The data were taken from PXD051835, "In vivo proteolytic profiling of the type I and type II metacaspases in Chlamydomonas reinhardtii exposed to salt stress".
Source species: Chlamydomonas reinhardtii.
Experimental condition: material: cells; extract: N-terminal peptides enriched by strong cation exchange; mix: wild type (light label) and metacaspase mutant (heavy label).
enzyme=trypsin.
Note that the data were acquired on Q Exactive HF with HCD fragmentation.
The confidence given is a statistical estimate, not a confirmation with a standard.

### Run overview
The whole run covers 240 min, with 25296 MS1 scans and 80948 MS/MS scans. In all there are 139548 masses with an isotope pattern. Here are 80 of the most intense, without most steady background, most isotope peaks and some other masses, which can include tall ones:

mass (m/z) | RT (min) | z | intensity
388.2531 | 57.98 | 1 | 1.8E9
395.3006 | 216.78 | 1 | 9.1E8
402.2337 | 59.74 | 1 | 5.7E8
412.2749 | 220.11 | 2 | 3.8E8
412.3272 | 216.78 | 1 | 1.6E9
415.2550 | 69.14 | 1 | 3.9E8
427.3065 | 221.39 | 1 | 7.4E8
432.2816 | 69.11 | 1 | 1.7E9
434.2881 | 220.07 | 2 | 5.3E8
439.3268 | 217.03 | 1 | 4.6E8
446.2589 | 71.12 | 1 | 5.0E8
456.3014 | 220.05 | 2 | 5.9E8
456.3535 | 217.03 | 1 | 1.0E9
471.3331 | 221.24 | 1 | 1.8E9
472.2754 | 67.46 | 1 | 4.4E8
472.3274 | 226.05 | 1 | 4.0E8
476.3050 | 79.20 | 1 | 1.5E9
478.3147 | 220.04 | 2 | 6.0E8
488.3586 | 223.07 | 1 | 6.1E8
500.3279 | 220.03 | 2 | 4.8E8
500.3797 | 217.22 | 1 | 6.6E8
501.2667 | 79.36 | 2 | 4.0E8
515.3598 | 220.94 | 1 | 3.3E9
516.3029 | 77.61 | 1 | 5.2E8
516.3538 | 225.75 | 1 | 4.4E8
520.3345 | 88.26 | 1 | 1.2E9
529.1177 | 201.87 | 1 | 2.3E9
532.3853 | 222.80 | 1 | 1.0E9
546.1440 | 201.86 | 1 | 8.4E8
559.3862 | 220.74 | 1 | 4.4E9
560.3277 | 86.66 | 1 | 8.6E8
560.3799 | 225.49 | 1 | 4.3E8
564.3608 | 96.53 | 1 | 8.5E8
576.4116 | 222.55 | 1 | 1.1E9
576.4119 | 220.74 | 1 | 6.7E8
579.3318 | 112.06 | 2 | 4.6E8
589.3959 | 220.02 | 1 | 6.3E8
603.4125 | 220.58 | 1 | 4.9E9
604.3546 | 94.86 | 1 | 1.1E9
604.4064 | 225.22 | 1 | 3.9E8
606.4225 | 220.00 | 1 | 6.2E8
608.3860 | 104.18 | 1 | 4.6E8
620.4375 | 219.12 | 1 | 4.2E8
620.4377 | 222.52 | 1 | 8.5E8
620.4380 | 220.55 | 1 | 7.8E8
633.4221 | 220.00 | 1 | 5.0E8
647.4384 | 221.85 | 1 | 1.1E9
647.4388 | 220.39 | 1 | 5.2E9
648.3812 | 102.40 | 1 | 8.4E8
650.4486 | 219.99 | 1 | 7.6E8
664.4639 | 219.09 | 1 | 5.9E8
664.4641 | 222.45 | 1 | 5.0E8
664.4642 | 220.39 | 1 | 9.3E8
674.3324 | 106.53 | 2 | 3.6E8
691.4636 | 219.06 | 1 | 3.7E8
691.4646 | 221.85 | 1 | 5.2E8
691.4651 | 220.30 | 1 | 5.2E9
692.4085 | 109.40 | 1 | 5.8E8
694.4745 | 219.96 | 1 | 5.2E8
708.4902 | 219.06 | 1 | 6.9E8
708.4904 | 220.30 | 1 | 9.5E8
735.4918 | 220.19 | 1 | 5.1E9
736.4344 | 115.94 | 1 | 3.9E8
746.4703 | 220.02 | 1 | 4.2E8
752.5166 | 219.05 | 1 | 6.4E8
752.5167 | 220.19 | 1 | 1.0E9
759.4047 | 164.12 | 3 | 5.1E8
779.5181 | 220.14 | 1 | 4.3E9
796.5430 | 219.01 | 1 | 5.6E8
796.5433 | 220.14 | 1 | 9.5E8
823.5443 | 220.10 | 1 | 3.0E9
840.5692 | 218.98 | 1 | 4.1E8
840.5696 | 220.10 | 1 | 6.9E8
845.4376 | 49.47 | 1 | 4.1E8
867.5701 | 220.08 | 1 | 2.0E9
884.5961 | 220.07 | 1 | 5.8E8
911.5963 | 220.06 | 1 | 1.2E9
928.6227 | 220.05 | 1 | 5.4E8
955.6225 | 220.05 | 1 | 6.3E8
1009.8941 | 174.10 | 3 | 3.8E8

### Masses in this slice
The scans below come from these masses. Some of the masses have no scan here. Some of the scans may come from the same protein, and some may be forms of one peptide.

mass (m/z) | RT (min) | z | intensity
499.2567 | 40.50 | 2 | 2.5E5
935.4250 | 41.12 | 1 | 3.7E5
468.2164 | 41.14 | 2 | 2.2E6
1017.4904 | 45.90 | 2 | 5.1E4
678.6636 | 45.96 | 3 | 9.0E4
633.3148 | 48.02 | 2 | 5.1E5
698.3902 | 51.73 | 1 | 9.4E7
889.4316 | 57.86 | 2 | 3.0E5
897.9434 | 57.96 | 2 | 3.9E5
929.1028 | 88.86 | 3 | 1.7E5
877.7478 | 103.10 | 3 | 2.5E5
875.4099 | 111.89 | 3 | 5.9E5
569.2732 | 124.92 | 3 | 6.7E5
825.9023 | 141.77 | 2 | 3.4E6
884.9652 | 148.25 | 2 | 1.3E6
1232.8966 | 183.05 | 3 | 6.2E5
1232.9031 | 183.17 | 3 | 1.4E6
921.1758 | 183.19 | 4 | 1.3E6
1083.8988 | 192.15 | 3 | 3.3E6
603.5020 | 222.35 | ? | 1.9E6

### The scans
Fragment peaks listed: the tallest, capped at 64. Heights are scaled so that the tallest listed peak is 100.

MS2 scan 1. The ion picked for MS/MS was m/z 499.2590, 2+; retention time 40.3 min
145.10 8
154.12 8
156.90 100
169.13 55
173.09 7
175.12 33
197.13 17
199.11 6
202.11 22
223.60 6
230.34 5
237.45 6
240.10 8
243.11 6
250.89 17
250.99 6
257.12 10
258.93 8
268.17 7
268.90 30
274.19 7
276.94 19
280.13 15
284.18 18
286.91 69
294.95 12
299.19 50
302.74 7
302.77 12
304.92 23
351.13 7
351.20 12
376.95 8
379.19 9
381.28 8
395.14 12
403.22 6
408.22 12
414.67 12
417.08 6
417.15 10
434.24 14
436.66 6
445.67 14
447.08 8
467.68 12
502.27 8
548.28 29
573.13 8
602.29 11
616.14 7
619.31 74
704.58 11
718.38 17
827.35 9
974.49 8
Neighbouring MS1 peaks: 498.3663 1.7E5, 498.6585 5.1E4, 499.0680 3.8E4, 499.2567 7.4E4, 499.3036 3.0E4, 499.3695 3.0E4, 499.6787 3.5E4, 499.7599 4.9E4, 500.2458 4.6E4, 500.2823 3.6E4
Candidate: [Gln->pyro-Glu]-QAPVANTGTR 99%
Protein: Uncharacterized protein (CHLRE_14g626634v5, A0A2K3CYD6)
Fragment assignments: 175.12 [y1]; 268.17 [APV internal]; 280.13 [b3]; 351.20 [a4]; 379.19 [b4]; 408.22 [y8^2]; 434.24 [y4]; 548.28 [y5]; 602.29 [y6-17]; 619.31 [y6]; 718.38 [y7]

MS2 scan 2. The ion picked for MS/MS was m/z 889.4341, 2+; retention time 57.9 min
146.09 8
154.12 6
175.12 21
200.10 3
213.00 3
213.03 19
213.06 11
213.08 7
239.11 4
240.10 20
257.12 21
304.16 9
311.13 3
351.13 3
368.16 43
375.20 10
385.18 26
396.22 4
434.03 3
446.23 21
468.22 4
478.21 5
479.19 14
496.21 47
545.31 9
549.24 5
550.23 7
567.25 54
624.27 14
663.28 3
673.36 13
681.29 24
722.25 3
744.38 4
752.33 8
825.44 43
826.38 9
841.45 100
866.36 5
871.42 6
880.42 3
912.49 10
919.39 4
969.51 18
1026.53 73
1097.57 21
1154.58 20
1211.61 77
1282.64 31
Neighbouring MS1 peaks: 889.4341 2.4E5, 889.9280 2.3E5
Candidate: [Gln->pyro-Glu]-QQQQAGGAGGAPAGAVAAER 99%
Protein: RRM domain-containing protein (CHLRE_09g398030v5, A0A2K3DEQ3)
Fragment assignments: 175.12 [y1]; 200.10 [QA internal]; 240.10 [b2]; 257.12 [QQ internal]; 304.16 [y2]; 351.13 [b3-17]; 368.16 [b3]; 375.20 [y3]; 385.18 [QQQ internal]; 396.22 [PAGAV internal]; 446.23 [y4]; 468.22 [a4]; 478.21 [b4-18]; 479.19 [b4-17]; 496.21 [b4]; 545.31 [y5]; 549.24 [b5-18]; 550.23 [b5-17]; 567.25 [b5]; 624.27 [b6]; 663.28 [b7-18]; 673.36 [y7]; 681.29 [b7]; 752.33 [b8]; 841.45 [y9]; 866.36 [b10]; 880.42 [parent-18^2]; 912.49 [y10]; 919.39 [b11-18]; 969.51 [y11]; 1026.53 [y12]; 1097.57 [y13]; 1154.58 [y14]; 1211.61 [y15]; 1282.64 [y16]

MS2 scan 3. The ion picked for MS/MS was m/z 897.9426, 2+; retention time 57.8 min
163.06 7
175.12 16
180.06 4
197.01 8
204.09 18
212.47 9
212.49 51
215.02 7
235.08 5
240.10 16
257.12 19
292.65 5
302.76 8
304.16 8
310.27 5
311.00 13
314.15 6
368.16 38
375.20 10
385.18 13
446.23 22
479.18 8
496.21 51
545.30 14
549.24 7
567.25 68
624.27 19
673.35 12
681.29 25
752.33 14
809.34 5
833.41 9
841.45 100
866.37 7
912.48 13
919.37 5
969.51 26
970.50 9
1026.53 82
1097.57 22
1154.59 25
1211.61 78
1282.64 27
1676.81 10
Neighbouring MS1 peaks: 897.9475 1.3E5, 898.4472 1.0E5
Compared with scan 2, the neutral mass is about 17.02 Da heavier. Shared peaks include scan 2's y9, y10, y11, y12, y13, y14, y15 and y16. Shifted by that mass: that scan's b3 to 385.18.
Candidate: QQQQAGGAGGAPAGAVAAER 99%
Protein: RRM domain-containing protein (CHLRE_09g398030v5, A0A2K3DEQ3)
Fragment assignments: 175.12 [y1]; 240.10 [b2-17]; 257.12 [b2]; 304.16 [y2]; 314.15 [QAGG internal]; 368.16 [b3-17]; 375.20 [y3]; 385.18 [b3]; 446.23 [y4]; 496.21 [b4-17]; 545.30 [y5]; 567.25 [b5-17]; 624.27 [b6-17]; 681.29 [b7-17]; 752.33 [b8-17]; 841.45 [y9]; 866.37 [b10-17]; 912.48 [y10]; 969.51 [y11]; 1026.53 [y12]; 1097.57 [y13]; 1154.59 [y14]; 1211.61 [y15]; 1282.64 [y16]

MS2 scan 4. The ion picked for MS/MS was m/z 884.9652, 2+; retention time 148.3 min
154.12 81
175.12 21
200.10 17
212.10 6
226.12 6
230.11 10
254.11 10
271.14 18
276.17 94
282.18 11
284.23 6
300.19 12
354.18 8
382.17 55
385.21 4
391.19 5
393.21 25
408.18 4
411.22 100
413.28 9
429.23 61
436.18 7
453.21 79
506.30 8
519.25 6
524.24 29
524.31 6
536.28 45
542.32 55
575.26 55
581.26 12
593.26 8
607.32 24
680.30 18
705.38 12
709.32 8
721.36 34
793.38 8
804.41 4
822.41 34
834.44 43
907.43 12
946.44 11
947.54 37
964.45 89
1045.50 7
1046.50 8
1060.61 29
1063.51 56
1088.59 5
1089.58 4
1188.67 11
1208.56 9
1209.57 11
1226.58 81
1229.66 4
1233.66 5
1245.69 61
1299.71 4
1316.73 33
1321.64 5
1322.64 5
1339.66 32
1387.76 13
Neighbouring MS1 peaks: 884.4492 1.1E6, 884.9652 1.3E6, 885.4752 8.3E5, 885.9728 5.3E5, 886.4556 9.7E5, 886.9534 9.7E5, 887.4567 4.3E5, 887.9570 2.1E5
Candidate: [Gln->pyro-Glu]-QAAQAAGQLLLNAPTYR 99%
Protein: Ubiquitin carboxyl-terminal hydrolase (CHLRE_02g080350v5, A0A2K3E0J5)
Fragment assignments: 175.12 [y1]; 200.10 [AAG internal]; 226.12 [a3]; 254.11 [b3]; 271.14 [AAQ internal]; 354.18 [a4]; 382.17 [b4]; 436.18 [b5-17]; 453.21 [b5]; 519.25 [y4-17]; 536.28 [y4]; 581.26 [b7]; 607.32 [y5]; 709.32 [b8]; 721.36 [y6]; 822.41 [b9]; 834.44 [y7]; 1060.61 [y9]; 1188.67 [y10]; 1233.66 [b13]; 1245.69 [y11]; 1316.73 [y12]; 1387.76 [y13]

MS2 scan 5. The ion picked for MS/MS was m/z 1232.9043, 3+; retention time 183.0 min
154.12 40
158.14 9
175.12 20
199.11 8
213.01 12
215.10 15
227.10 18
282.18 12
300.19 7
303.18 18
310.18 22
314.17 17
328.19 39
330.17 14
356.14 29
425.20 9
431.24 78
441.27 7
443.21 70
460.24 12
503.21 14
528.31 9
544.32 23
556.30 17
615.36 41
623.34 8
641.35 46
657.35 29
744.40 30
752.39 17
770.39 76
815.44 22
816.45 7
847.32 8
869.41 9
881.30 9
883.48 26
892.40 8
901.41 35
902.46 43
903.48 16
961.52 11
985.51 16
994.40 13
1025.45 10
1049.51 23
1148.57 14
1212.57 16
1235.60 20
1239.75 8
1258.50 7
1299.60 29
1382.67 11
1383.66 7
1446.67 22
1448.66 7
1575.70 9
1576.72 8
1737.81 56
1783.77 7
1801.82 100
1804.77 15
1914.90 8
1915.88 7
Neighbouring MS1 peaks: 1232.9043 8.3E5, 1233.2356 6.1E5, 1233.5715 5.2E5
Candidate: MATIDKEIFDDSTEDALPEEFSYM[Oxidation]SAEAIQQR 90%
Protein: AAA+ ATPase domain-containing protein (CHLRE_10g439150v5, A8IIP7)
Fragment assignments: 175.12 [y1]; 282.18 [ALP internal]; 303.18 [y2]; 314.17 [EAI internal]; 330.17 [TID internal]; 356.14 [PEE internal]; 431.24 [y3]; 503.21 [PEEF internal]; 544.32 [y4]; 615.36 [y5]; 744.40 [y6]; 815.44 [y7]; 869.41 [y15-64^2]; 892.40 [y15-18^2]; 901.41 [y15^2]; 902.46 [b8]; 985.51 [y9-64]; 1049.51 [y9]; 1148.57 [y10-64]; 1212.57 [y10]; 1235.60 [y11-64]; 1299.60 [y11]; 1382.67 [y12-64]; 1446.67 [y12]; 1575.70 [y13]; 1737.81 [y15-64]; 1801.82 [y15]; 1914.90 [y16]

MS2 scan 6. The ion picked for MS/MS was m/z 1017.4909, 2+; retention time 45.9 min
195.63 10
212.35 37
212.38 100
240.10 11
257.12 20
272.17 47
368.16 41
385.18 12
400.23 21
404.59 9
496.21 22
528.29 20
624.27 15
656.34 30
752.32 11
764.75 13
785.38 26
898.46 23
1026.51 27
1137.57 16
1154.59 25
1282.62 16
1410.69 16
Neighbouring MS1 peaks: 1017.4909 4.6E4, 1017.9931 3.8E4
Candidate: [Gln->pyro-Glu]-QQQQQQQQQLEQQQPR 99%
Protein: a variant or close relative of HMA domain-containing protein (CHLRE_10g424775v5, A0A2K3D9E7)
Fragment assignments: 240.10 [b2]; 257.12 [QQ internal]; 272.17 [y2]; 368.16 [b3]; 385.18 [QQQ internal]; 400.23 [y3]; 496.21 [b4]; 528.29 [y4]; 624.27 [b5]; 656.34 [y5]; 752.32 [b6]; 785.38 [y6]; 898.46 [y7]; 1026.51 [y8]; 1137.57 [y9-17]; 1154.59 [y9]; 1282.62 [y10]; 1410.69 [y11]

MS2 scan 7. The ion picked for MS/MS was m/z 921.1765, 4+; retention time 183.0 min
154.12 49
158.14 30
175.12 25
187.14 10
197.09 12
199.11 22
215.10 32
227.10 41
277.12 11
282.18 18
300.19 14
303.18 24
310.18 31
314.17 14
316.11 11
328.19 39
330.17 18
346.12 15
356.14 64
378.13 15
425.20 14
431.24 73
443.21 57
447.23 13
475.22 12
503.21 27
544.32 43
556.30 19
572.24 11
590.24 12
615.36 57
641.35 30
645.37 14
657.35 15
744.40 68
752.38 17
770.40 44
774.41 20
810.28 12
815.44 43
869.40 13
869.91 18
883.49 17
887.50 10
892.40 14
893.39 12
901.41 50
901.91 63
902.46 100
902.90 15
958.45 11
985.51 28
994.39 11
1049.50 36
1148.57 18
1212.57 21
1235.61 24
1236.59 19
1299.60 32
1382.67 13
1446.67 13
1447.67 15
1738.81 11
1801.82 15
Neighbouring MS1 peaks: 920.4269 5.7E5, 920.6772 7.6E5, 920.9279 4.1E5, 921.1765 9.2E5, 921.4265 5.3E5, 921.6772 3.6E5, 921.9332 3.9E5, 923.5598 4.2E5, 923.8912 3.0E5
Candidate: MATIDKEIFDDSTEDALPEEFSYMSAEAIQQR picked at isotope +1 90%
Protein: AAA+ ATPase domain-containing protein (CHLRE_10g439150v5, A8IIP7)
Fragment assignments: 175.12 [y1]; 282.18 [ALP internal]; 303.18 [y2]; 314.17 [EAI internal]; 316.11 [EDA internal]; 330.17 [TID internal]; 346.12 [TED internal]; 356.14 [PEE internal]; 378.13 [FDD internal]; 431.24 [y3]; 503.21 [PEEF internal]; 544.32 [y4]; 590.24 [PEEFS internal]; 615.36 [y5]; 744.40 [y6]; 815.44 [y7]; 902.46 [b8]

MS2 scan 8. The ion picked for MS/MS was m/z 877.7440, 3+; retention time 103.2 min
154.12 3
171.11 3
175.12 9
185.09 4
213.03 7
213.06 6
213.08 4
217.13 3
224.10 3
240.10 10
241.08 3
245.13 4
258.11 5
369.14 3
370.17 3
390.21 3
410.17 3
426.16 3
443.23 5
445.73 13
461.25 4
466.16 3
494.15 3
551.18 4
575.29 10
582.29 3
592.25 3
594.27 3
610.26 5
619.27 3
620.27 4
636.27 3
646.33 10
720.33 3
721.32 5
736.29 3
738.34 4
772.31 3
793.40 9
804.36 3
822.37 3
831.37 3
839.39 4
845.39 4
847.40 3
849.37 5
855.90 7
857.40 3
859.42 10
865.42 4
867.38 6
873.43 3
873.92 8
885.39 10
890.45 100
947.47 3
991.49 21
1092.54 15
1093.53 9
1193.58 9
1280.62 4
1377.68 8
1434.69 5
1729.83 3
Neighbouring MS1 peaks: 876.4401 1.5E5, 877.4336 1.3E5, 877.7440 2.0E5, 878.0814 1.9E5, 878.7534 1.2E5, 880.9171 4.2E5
Candidate: EQEGPSGSLPTNGPSTTTPFANATNR 99%
Protein: Uncharacterized protein (CHLRE_12g556250v5, A8IYS5)
Fragment assignments: 175.12 [y1]; 185.09 [PS internal]; 217.13 [PF-28 internal]; 240.10 [b2-18]; 241.08 [b2-17]; 245.13 [PF internal]; 258.11 [b2]; 369.14 [b3-18]; 370.17 [PTNG internal]; 390.21 [y3]; 426.16 [b4-18]; 445.73 [y8^2]; 461.25 [y4]; 575.29 [y5]; 646.33 [y6]; 772.31 [b8]; 793.40 [y7]; 857.40 [a9]; 865.42 [y17-17^2]; 867.38 [b9-18]; 873.43 [y8-17]; 873.92 [y17^2]; 885.39 [b9]; 890.45 [y8]; 991.49 [y9]; 1092.54 [y10]; 1193.58 [y11]; 1280.62 [y12]; 1377.68 [y13]; 1434.69 [y14]; 1729.83 [y17-17]

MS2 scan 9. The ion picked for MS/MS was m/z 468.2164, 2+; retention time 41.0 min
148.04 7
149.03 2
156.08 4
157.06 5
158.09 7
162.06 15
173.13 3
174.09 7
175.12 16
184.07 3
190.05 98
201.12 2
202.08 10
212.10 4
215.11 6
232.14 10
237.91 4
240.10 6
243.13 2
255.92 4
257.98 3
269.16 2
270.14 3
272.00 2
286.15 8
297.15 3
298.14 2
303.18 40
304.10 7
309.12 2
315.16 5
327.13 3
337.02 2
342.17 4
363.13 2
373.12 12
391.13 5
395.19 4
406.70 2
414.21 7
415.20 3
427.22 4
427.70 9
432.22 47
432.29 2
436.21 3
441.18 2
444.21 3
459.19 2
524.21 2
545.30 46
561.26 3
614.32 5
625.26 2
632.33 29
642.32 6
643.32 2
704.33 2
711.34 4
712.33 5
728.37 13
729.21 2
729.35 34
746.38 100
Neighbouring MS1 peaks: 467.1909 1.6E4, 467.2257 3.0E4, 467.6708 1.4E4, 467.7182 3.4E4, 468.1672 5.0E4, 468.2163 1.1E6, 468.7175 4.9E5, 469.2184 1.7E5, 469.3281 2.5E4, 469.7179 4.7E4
Candidate: [Acetyl]-M[Oxidation]NSLEAGR 99%
Protein: Dynein regulatory complex protein 10 (DRC10, A8J0N6)
Fragment assignments: 158.09 [y1-17]; 162.06 [a1]; 173.13 [SL-28 internal]; 174.09 [NS-28 internal]; 175.12 [y1]; 184.07 [NS-18 internal]; 190.05 [b1]; 201.12 [SL internal]; 202.08 [NS internal]; 215.11 [y2-17]; 232.14 [y2]; 240.10 [b2-64]; 243.13 [LE internal]; 286.15 [y3-17]; 297.15 [NSL-18 internal]; 303.18 [y3]; 304.10 [b2]; 315.16 [NSL internal]; 327.13 [b3-64]; 363.13 [a3]; 373.12 [b3-18]; 391.13 [b3]; 414.21 [y4-18]; 415.20 [y4-17]; 432.22 [y4]; 436.21 [parent-64^2]; 444.21 [NSLE internal]; 545.30 [y5]; 614.32 [y6-18]; 632.33 [y6]; 728.37 [y7-18]; 729.35 [y7-17]; 746.38 [y7]

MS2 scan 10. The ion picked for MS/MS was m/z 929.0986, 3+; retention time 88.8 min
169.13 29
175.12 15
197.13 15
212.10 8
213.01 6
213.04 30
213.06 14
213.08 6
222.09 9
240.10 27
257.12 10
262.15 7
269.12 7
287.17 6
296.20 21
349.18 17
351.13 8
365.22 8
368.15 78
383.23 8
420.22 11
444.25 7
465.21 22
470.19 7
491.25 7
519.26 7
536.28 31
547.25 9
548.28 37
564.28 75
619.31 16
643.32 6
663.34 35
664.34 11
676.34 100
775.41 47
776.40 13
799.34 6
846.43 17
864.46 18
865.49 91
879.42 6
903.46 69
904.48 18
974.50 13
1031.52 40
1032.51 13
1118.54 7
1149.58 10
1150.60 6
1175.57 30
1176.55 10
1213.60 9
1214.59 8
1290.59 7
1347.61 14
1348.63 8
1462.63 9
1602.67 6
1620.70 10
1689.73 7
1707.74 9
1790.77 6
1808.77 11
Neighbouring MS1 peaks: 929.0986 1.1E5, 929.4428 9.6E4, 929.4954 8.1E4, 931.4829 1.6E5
Candidate: [Gln->pyro-Glu]-QQQPVVSAGVTSGTDGDGSGAGAVGAGAASSR 99%
Protein: HMA domain-containing protein (CHLRE_10g424775v5, A0A2K3D9E7)
Fragment assignments: 169.13 [PV-28 internal]; 175.12 [y1]; 197.13 [PV internal]; 212.10 [a2]; 222.09 [b2-18]; 240.10 [b2]; 257.12 [QQ internal]; 262.15 [y2]; 296.20 [PVV internal]; 349.18 [y3]; 351.13 [b3-17]; 368.15 [b3]; 383.23 [PVVS internal]; 420.22 [y4]; 465.21 [b4]; 491.25 [y5]; 536.28 [a5]; 547.25 [b5-17]; 548.28 [y6]; 564.28 [b5]; 619.31 [y7]; 663.34 [b6]; 676.34 [y8]; 775.41 [y9]; 846.43 [y10]; 903.46 [y11]; 974.50 [y12]; 1031.52 [y13]; 1118.54 [y14]; 1175.57 [y15]; 1290.59 [y16]; 1347.61 [y17]; 1462.63 [y18]; 1602.67 [y20-18]; 1620.70 [y20]; 1689.73 [y21-18]; 1707.74 [y21]; 1790.77 [y22-18]; 1808.77 [y22]

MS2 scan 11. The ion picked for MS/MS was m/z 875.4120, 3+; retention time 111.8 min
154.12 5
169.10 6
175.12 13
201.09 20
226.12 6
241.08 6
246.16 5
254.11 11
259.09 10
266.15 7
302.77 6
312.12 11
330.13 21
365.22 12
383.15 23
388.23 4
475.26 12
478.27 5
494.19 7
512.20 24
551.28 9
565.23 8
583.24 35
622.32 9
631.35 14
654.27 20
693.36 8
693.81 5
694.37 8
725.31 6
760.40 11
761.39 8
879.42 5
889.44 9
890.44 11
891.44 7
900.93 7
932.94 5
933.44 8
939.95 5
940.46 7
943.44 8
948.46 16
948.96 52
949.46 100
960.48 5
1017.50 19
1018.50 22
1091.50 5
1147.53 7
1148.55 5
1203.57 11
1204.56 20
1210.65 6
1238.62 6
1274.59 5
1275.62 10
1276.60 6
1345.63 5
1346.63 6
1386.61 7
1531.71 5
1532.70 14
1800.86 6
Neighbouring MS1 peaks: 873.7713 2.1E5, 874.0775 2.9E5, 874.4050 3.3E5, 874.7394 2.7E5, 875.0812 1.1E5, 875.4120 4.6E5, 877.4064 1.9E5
Candidate: VTIEGPAAPPSPVPEANEADDEAVAR + a sodium ion in place of a proton (+21.982 Da) (site open) 35%
Protein: Uncharacterized protein (CHLRE_03g196900v5, A8IWT7), if the peptide is right
Fragment assignments: 175.12 [y1]; 246.16 [y2]; 693.81 [y13^2]; 761.39 [b8]; 1147.53 [y23-17^2]; 1203.57 [y24-18^2]; 1210.65 [a13]; 1238.62 [b13]; 1386.61 [y13]

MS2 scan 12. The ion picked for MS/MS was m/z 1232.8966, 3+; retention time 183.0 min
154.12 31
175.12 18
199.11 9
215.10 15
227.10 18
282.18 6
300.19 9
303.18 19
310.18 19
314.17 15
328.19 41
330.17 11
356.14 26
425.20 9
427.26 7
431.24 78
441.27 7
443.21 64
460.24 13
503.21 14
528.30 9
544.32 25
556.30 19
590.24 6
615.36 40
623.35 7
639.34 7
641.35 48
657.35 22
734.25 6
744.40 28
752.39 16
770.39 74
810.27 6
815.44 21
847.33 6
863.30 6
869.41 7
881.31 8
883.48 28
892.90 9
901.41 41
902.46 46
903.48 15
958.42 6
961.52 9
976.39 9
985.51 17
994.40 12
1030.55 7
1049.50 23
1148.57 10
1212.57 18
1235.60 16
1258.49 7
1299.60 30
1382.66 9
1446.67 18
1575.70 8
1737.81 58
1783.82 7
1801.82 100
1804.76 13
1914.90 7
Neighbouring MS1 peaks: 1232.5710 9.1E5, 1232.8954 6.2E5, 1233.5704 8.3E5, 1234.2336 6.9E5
Same precursor as scan 5 and at about the same time. Shared peaks include scan 5's y9, y10, y11, y12, y13, y15, y15^2 and y16.
Candidate: MATIDKEIFDDSTEDALPEEFSYM[Oxidation]SAEAIQQR 90%
Protein: AAA+ ATPase domain-containing protein (CHLRE_10g439150v5, A8IIP7)
Fragment assignments: 175.12 [y1]; 199.11 [PE-28 internal]; 227.10 [PE internal]; 282.18 [ALP internal]; 303.18 [y2]; 314.17 [EAI internal]; 330.17 [TID internal]; 356.14 [PEE internal]; 431.24 [y3]; 503.21 [PEEF internal]; 544.32 [y4]; 590.24 [PEEFS internal]; 615.36 [y5]; 744.40 [y6]; 815.44 [y7]; 869.41 [y15-64^2]; 892.90 [y15-17^2]; 901.41 [y15^2]; 902.46 [b8]; 985.51 [y9-64]; 1049.50 [y9]; 1148.57 [y10-64]; 1212.57 [y10]; 1235.60 [y11-64]; 1299.60 [y11]; 1446.67 [y12]; 1575.70 [y13]; 1737.81 [y15-64]; 1801.82 [y15]; 1914.90 [y16]

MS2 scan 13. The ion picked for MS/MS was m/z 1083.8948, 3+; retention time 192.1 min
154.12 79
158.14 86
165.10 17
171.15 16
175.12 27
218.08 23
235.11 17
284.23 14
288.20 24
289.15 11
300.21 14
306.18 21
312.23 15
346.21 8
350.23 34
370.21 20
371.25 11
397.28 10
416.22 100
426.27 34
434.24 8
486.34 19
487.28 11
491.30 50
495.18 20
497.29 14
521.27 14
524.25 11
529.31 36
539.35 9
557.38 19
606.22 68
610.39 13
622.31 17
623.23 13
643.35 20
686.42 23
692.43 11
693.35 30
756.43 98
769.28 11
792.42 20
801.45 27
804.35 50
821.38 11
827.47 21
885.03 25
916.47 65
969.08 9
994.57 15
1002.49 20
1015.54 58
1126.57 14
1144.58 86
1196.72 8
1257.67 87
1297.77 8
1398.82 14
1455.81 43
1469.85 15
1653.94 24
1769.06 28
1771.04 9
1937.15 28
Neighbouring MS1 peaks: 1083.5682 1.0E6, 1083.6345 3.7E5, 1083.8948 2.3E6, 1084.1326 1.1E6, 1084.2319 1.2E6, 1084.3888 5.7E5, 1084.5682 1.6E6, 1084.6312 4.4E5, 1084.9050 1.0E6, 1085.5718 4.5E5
Candidate: no reliable match

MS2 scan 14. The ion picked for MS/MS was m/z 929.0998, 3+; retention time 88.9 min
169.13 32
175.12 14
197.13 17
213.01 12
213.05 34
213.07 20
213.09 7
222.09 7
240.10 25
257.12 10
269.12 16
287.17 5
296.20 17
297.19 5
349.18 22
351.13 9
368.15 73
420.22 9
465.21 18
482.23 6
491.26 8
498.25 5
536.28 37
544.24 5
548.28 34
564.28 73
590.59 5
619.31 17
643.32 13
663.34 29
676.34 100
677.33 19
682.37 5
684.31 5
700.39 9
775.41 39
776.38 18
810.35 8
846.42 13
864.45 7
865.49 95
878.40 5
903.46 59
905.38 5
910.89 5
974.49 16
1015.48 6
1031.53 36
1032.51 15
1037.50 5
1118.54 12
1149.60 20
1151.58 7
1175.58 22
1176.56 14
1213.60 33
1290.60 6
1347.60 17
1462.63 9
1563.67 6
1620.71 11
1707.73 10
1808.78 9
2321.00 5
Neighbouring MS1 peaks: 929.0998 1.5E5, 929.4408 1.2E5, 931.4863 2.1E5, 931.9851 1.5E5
Same precursor as scan 10 and at about the same time. Recurring here: that scan's y14, y15, y16, y17, y18, y20, y21 and y22.
Candidate: [Gln->pyro-Glu]-QQQPVVSAGVTSGTDGDGSGAGAVGAGAASSR 99%
Protein: HMA domain-containing protein (CHLRE_10g424775v5, A0A2K3D9E7)
Fragment assignments: 169.13 [PV-28 internal]; 175.12 [y1]; 197.13 [PV internal]; 222.09 [b2-18]; 240.10 [b2]; 257.12 [QQ internal]; 296.20 [PVV internal]; 349.18 [y3]; 351.13 [b3-17]; 368.15 [b3]; 420.22 [y4]; 465.21 [b4]; 491.26 [y5]; 536.28 [a5]; 548.28 [y6]; 564.28 [b5]; 619.31 [y7]; 663.34 [b6]; 676.34 [y8]; 775.41 [y9]; 903.46 [y11]; 974.49 [y12]; 1031.53 [y13]; 1118.54 [y14]; 1175.58 [y15]; 1290.60 [y16]; 1347.60 [y17]; 1462.63 [y18]; 1563.67 [y19]; 1620.71 [y20]; 1707.73 [y21]; 1808.78 [y22]

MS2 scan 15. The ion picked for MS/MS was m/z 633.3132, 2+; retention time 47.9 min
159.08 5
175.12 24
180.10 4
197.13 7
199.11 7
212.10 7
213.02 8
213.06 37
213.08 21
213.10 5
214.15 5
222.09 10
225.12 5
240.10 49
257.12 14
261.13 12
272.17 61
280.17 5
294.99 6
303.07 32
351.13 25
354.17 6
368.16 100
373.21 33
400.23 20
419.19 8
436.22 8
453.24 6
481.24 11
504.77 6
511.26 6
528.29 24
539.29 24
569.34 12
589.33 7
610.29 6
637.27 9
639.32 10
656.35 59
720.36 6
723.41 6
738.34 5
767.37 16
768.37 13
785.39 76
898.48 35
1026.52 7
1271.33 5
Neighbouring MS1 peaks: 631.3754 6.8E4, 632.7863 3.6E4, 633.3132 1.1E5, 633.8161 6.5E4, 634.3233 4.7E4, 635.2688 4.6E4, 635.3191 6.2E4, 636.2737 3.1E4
Relative to scan 6, this peptide measures about 768.36 Da lighter. Shared peaks include that scan's b3, y2, y3, y4, y5, y6, y7 and y8.
Candidate: [Gln->pyro-Glu]-QQQLEQQQPR 99%
Protein: HMA domain-containing protein (CHLRE_10g424775v5, A0A2K3D9E7)
Fragment assignments: 175.12 [y1]; 212.10 [a2]; 222.09 [b2-18]; 240.10 [b2]; 257.12 [QQ internal]; 272.17 [y2]; 351.13 [b3-17]; 368.16 [b3]; 400.23 [y3]; 481.24 [b4]; 504.77 [y8-18^2]; 511.26 [y4-17]; 528.29 [y4]; 610.29 [b5]; 639.32 [y5-17]; 656.35 [y5]; 738.34 [b6]; 767.37 [y6-18]; 768.37 [y6-17]; 785.39 [y6]; 898.48 [y7]; 1026.52 [y8]

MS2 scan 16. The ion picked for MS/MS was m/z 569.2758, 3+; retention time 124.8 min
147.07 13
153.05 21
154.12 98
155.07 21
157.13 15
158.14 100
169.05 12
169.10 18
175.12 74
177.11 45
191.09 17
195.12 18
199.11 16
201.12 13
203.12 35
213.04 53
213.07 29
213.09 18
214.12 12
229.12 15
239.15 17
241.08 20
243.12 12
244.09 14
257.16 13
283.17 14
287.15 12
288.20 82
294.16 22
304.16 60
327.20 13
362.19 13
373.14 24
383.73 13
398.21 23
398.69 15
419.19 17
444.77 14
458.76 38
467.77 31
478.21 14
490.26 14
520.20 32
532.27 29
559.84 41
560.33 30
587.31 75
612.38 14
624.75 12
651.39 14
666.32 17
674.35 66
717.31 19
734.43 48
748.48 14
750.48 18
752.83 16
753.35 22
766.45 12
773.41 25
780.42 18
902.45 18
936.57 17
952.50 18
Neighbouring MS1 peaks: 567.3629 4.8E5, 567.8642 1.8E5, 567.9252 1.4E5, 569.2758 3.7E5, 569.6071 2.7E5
Candidate: [Acetyl]-SENFAGGVEVSPSDLR 99%
Protein: Uncharacterized protein (CHLRE_03g196900v5, A8IWT7)
Fragment assignments: 175.12 [y1]; 214.12 [GGV internal]; 241.08 [b2-18]; 288.20 [y2]; 294.16 [y5^2]; 373.14 [b3]; 490.26 [y4]; 520.20 [b4]; 587.31 [y5]; 674.35 [y6]; 773.41 [y7]; 902.45 [y8]

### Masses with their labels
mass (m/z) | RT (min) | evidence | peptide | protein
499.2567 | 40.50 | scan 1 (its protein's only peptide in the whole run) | [Gln->pyro-Glu]-QAPVANTGTR | Uncharacterized protein (A0A2K3CYD6) (rests on one peptide)
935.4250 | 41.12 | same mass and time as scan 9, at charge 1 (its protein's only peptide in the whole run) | [Acetyl]-M[Oxidation]NSLEAGR | DRC10 (rests on one peptide)
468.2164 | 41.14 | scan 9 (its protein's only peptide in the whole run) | [Acetyl]-M[Oxidation]NSLEAGR | DRC10 (rests on one peptide)
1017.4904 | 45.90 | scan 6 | [Gln->pyro-Glu]-QQQQQQQQQLEQQQPR | a variant or close relative of HMA domain-containing protein (A0A2K3D9E7)
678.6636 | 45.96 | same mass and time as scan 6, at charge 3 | [Gln->pyro-Glu]-QQQQQQQQQLEQQQPR | a variant or close relative of HMA domain-containing protein (A0A2K3D9E7)
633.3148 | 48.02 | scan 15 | [Gln->pyro-Glu]-QQQLEQQQPR | HMA domain-containing protein (A0A2K3D9E7)
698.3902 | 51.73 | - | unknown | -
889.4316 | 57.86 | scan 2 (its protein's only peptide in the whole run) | [Gln->pyro-Glu]-QQQQAGGAGGAPAGAVAAER | RRM domain-containing protein (A0A2K3DEQ3) (rests on one peptide)
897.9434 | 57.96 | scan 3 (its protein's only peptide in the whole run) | QQQQAGGAGGAPAGAVAAER | RRM domain-containing protein (A0A2K3DEQ3) (rests on one peptide)
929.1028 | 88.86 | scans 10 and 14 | [Gln->pyro-Glu]-QQQPVVSAGVTSGTDGDGSGAGAVGAGAASSR | HMA domain-containing protein (A0A2K3D9E7)
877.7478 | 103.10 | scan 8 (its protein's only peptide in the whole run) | EQEGPSGSLPTNGPSTTTPFANATNR | Uncharacterized protein (A8IYS5) (rests on one peptide)
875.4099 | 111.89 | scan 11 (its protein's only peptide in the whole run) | VTIEGPAAPPSPVPEANEADDEAVAR with a sodium ion in place of a proton (+21.982 Da) (unlocalised) (only a guess) | Uncharacterized protein (A8IWT7), if the peptide is right (rests on one peptide)
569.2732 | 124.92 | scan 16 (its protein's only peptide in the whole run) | [Acetyl]-SENFAGGVEVSPSDLR | Uncharacterized protein (A8IWT7) (rests on one peptide)
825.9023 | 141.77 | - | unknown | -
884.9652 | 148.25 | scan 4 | [Gln->pyro-Glu]-QAAQAAGQLLLNAPTYR | Ubiquitin carboxyl-terminal hydrolase (A0A2K3E0J5)
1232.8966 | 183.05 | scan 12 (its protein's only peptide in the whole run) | MATIDKEIFDDSTEDALPEEFSYM[Oxidation]SAEAIQQR | AAA+ ATPase domain-containing protein (A8IIP7) (rests on one peptide)
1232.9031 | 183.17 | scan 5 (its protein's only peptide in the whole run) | MATIDKEIFDDSTEDALPEEFSYM[Oxidation]SAEAIQQR | AAA+ ATPase domain-containing protein (A8IIP7) (rests on one peptide)
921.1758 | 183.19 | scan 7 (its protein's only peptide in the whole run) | MATIDKEIFDDSTEDALPEEFSYMSAEAIQQR picked at isotope +1 | AAA+ ATPase domain-containing protein (A8IIP7) (rests on one peptide)
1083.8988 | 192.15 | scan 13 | unknown | -
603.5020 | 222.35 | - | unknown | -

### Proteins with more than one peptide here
- Scans 6, 10, 14 and 15: 3 peptides of HMA domain-containing protein (CHLRE_10g424775v5, A0A2K3D9E7) or of its close relatives.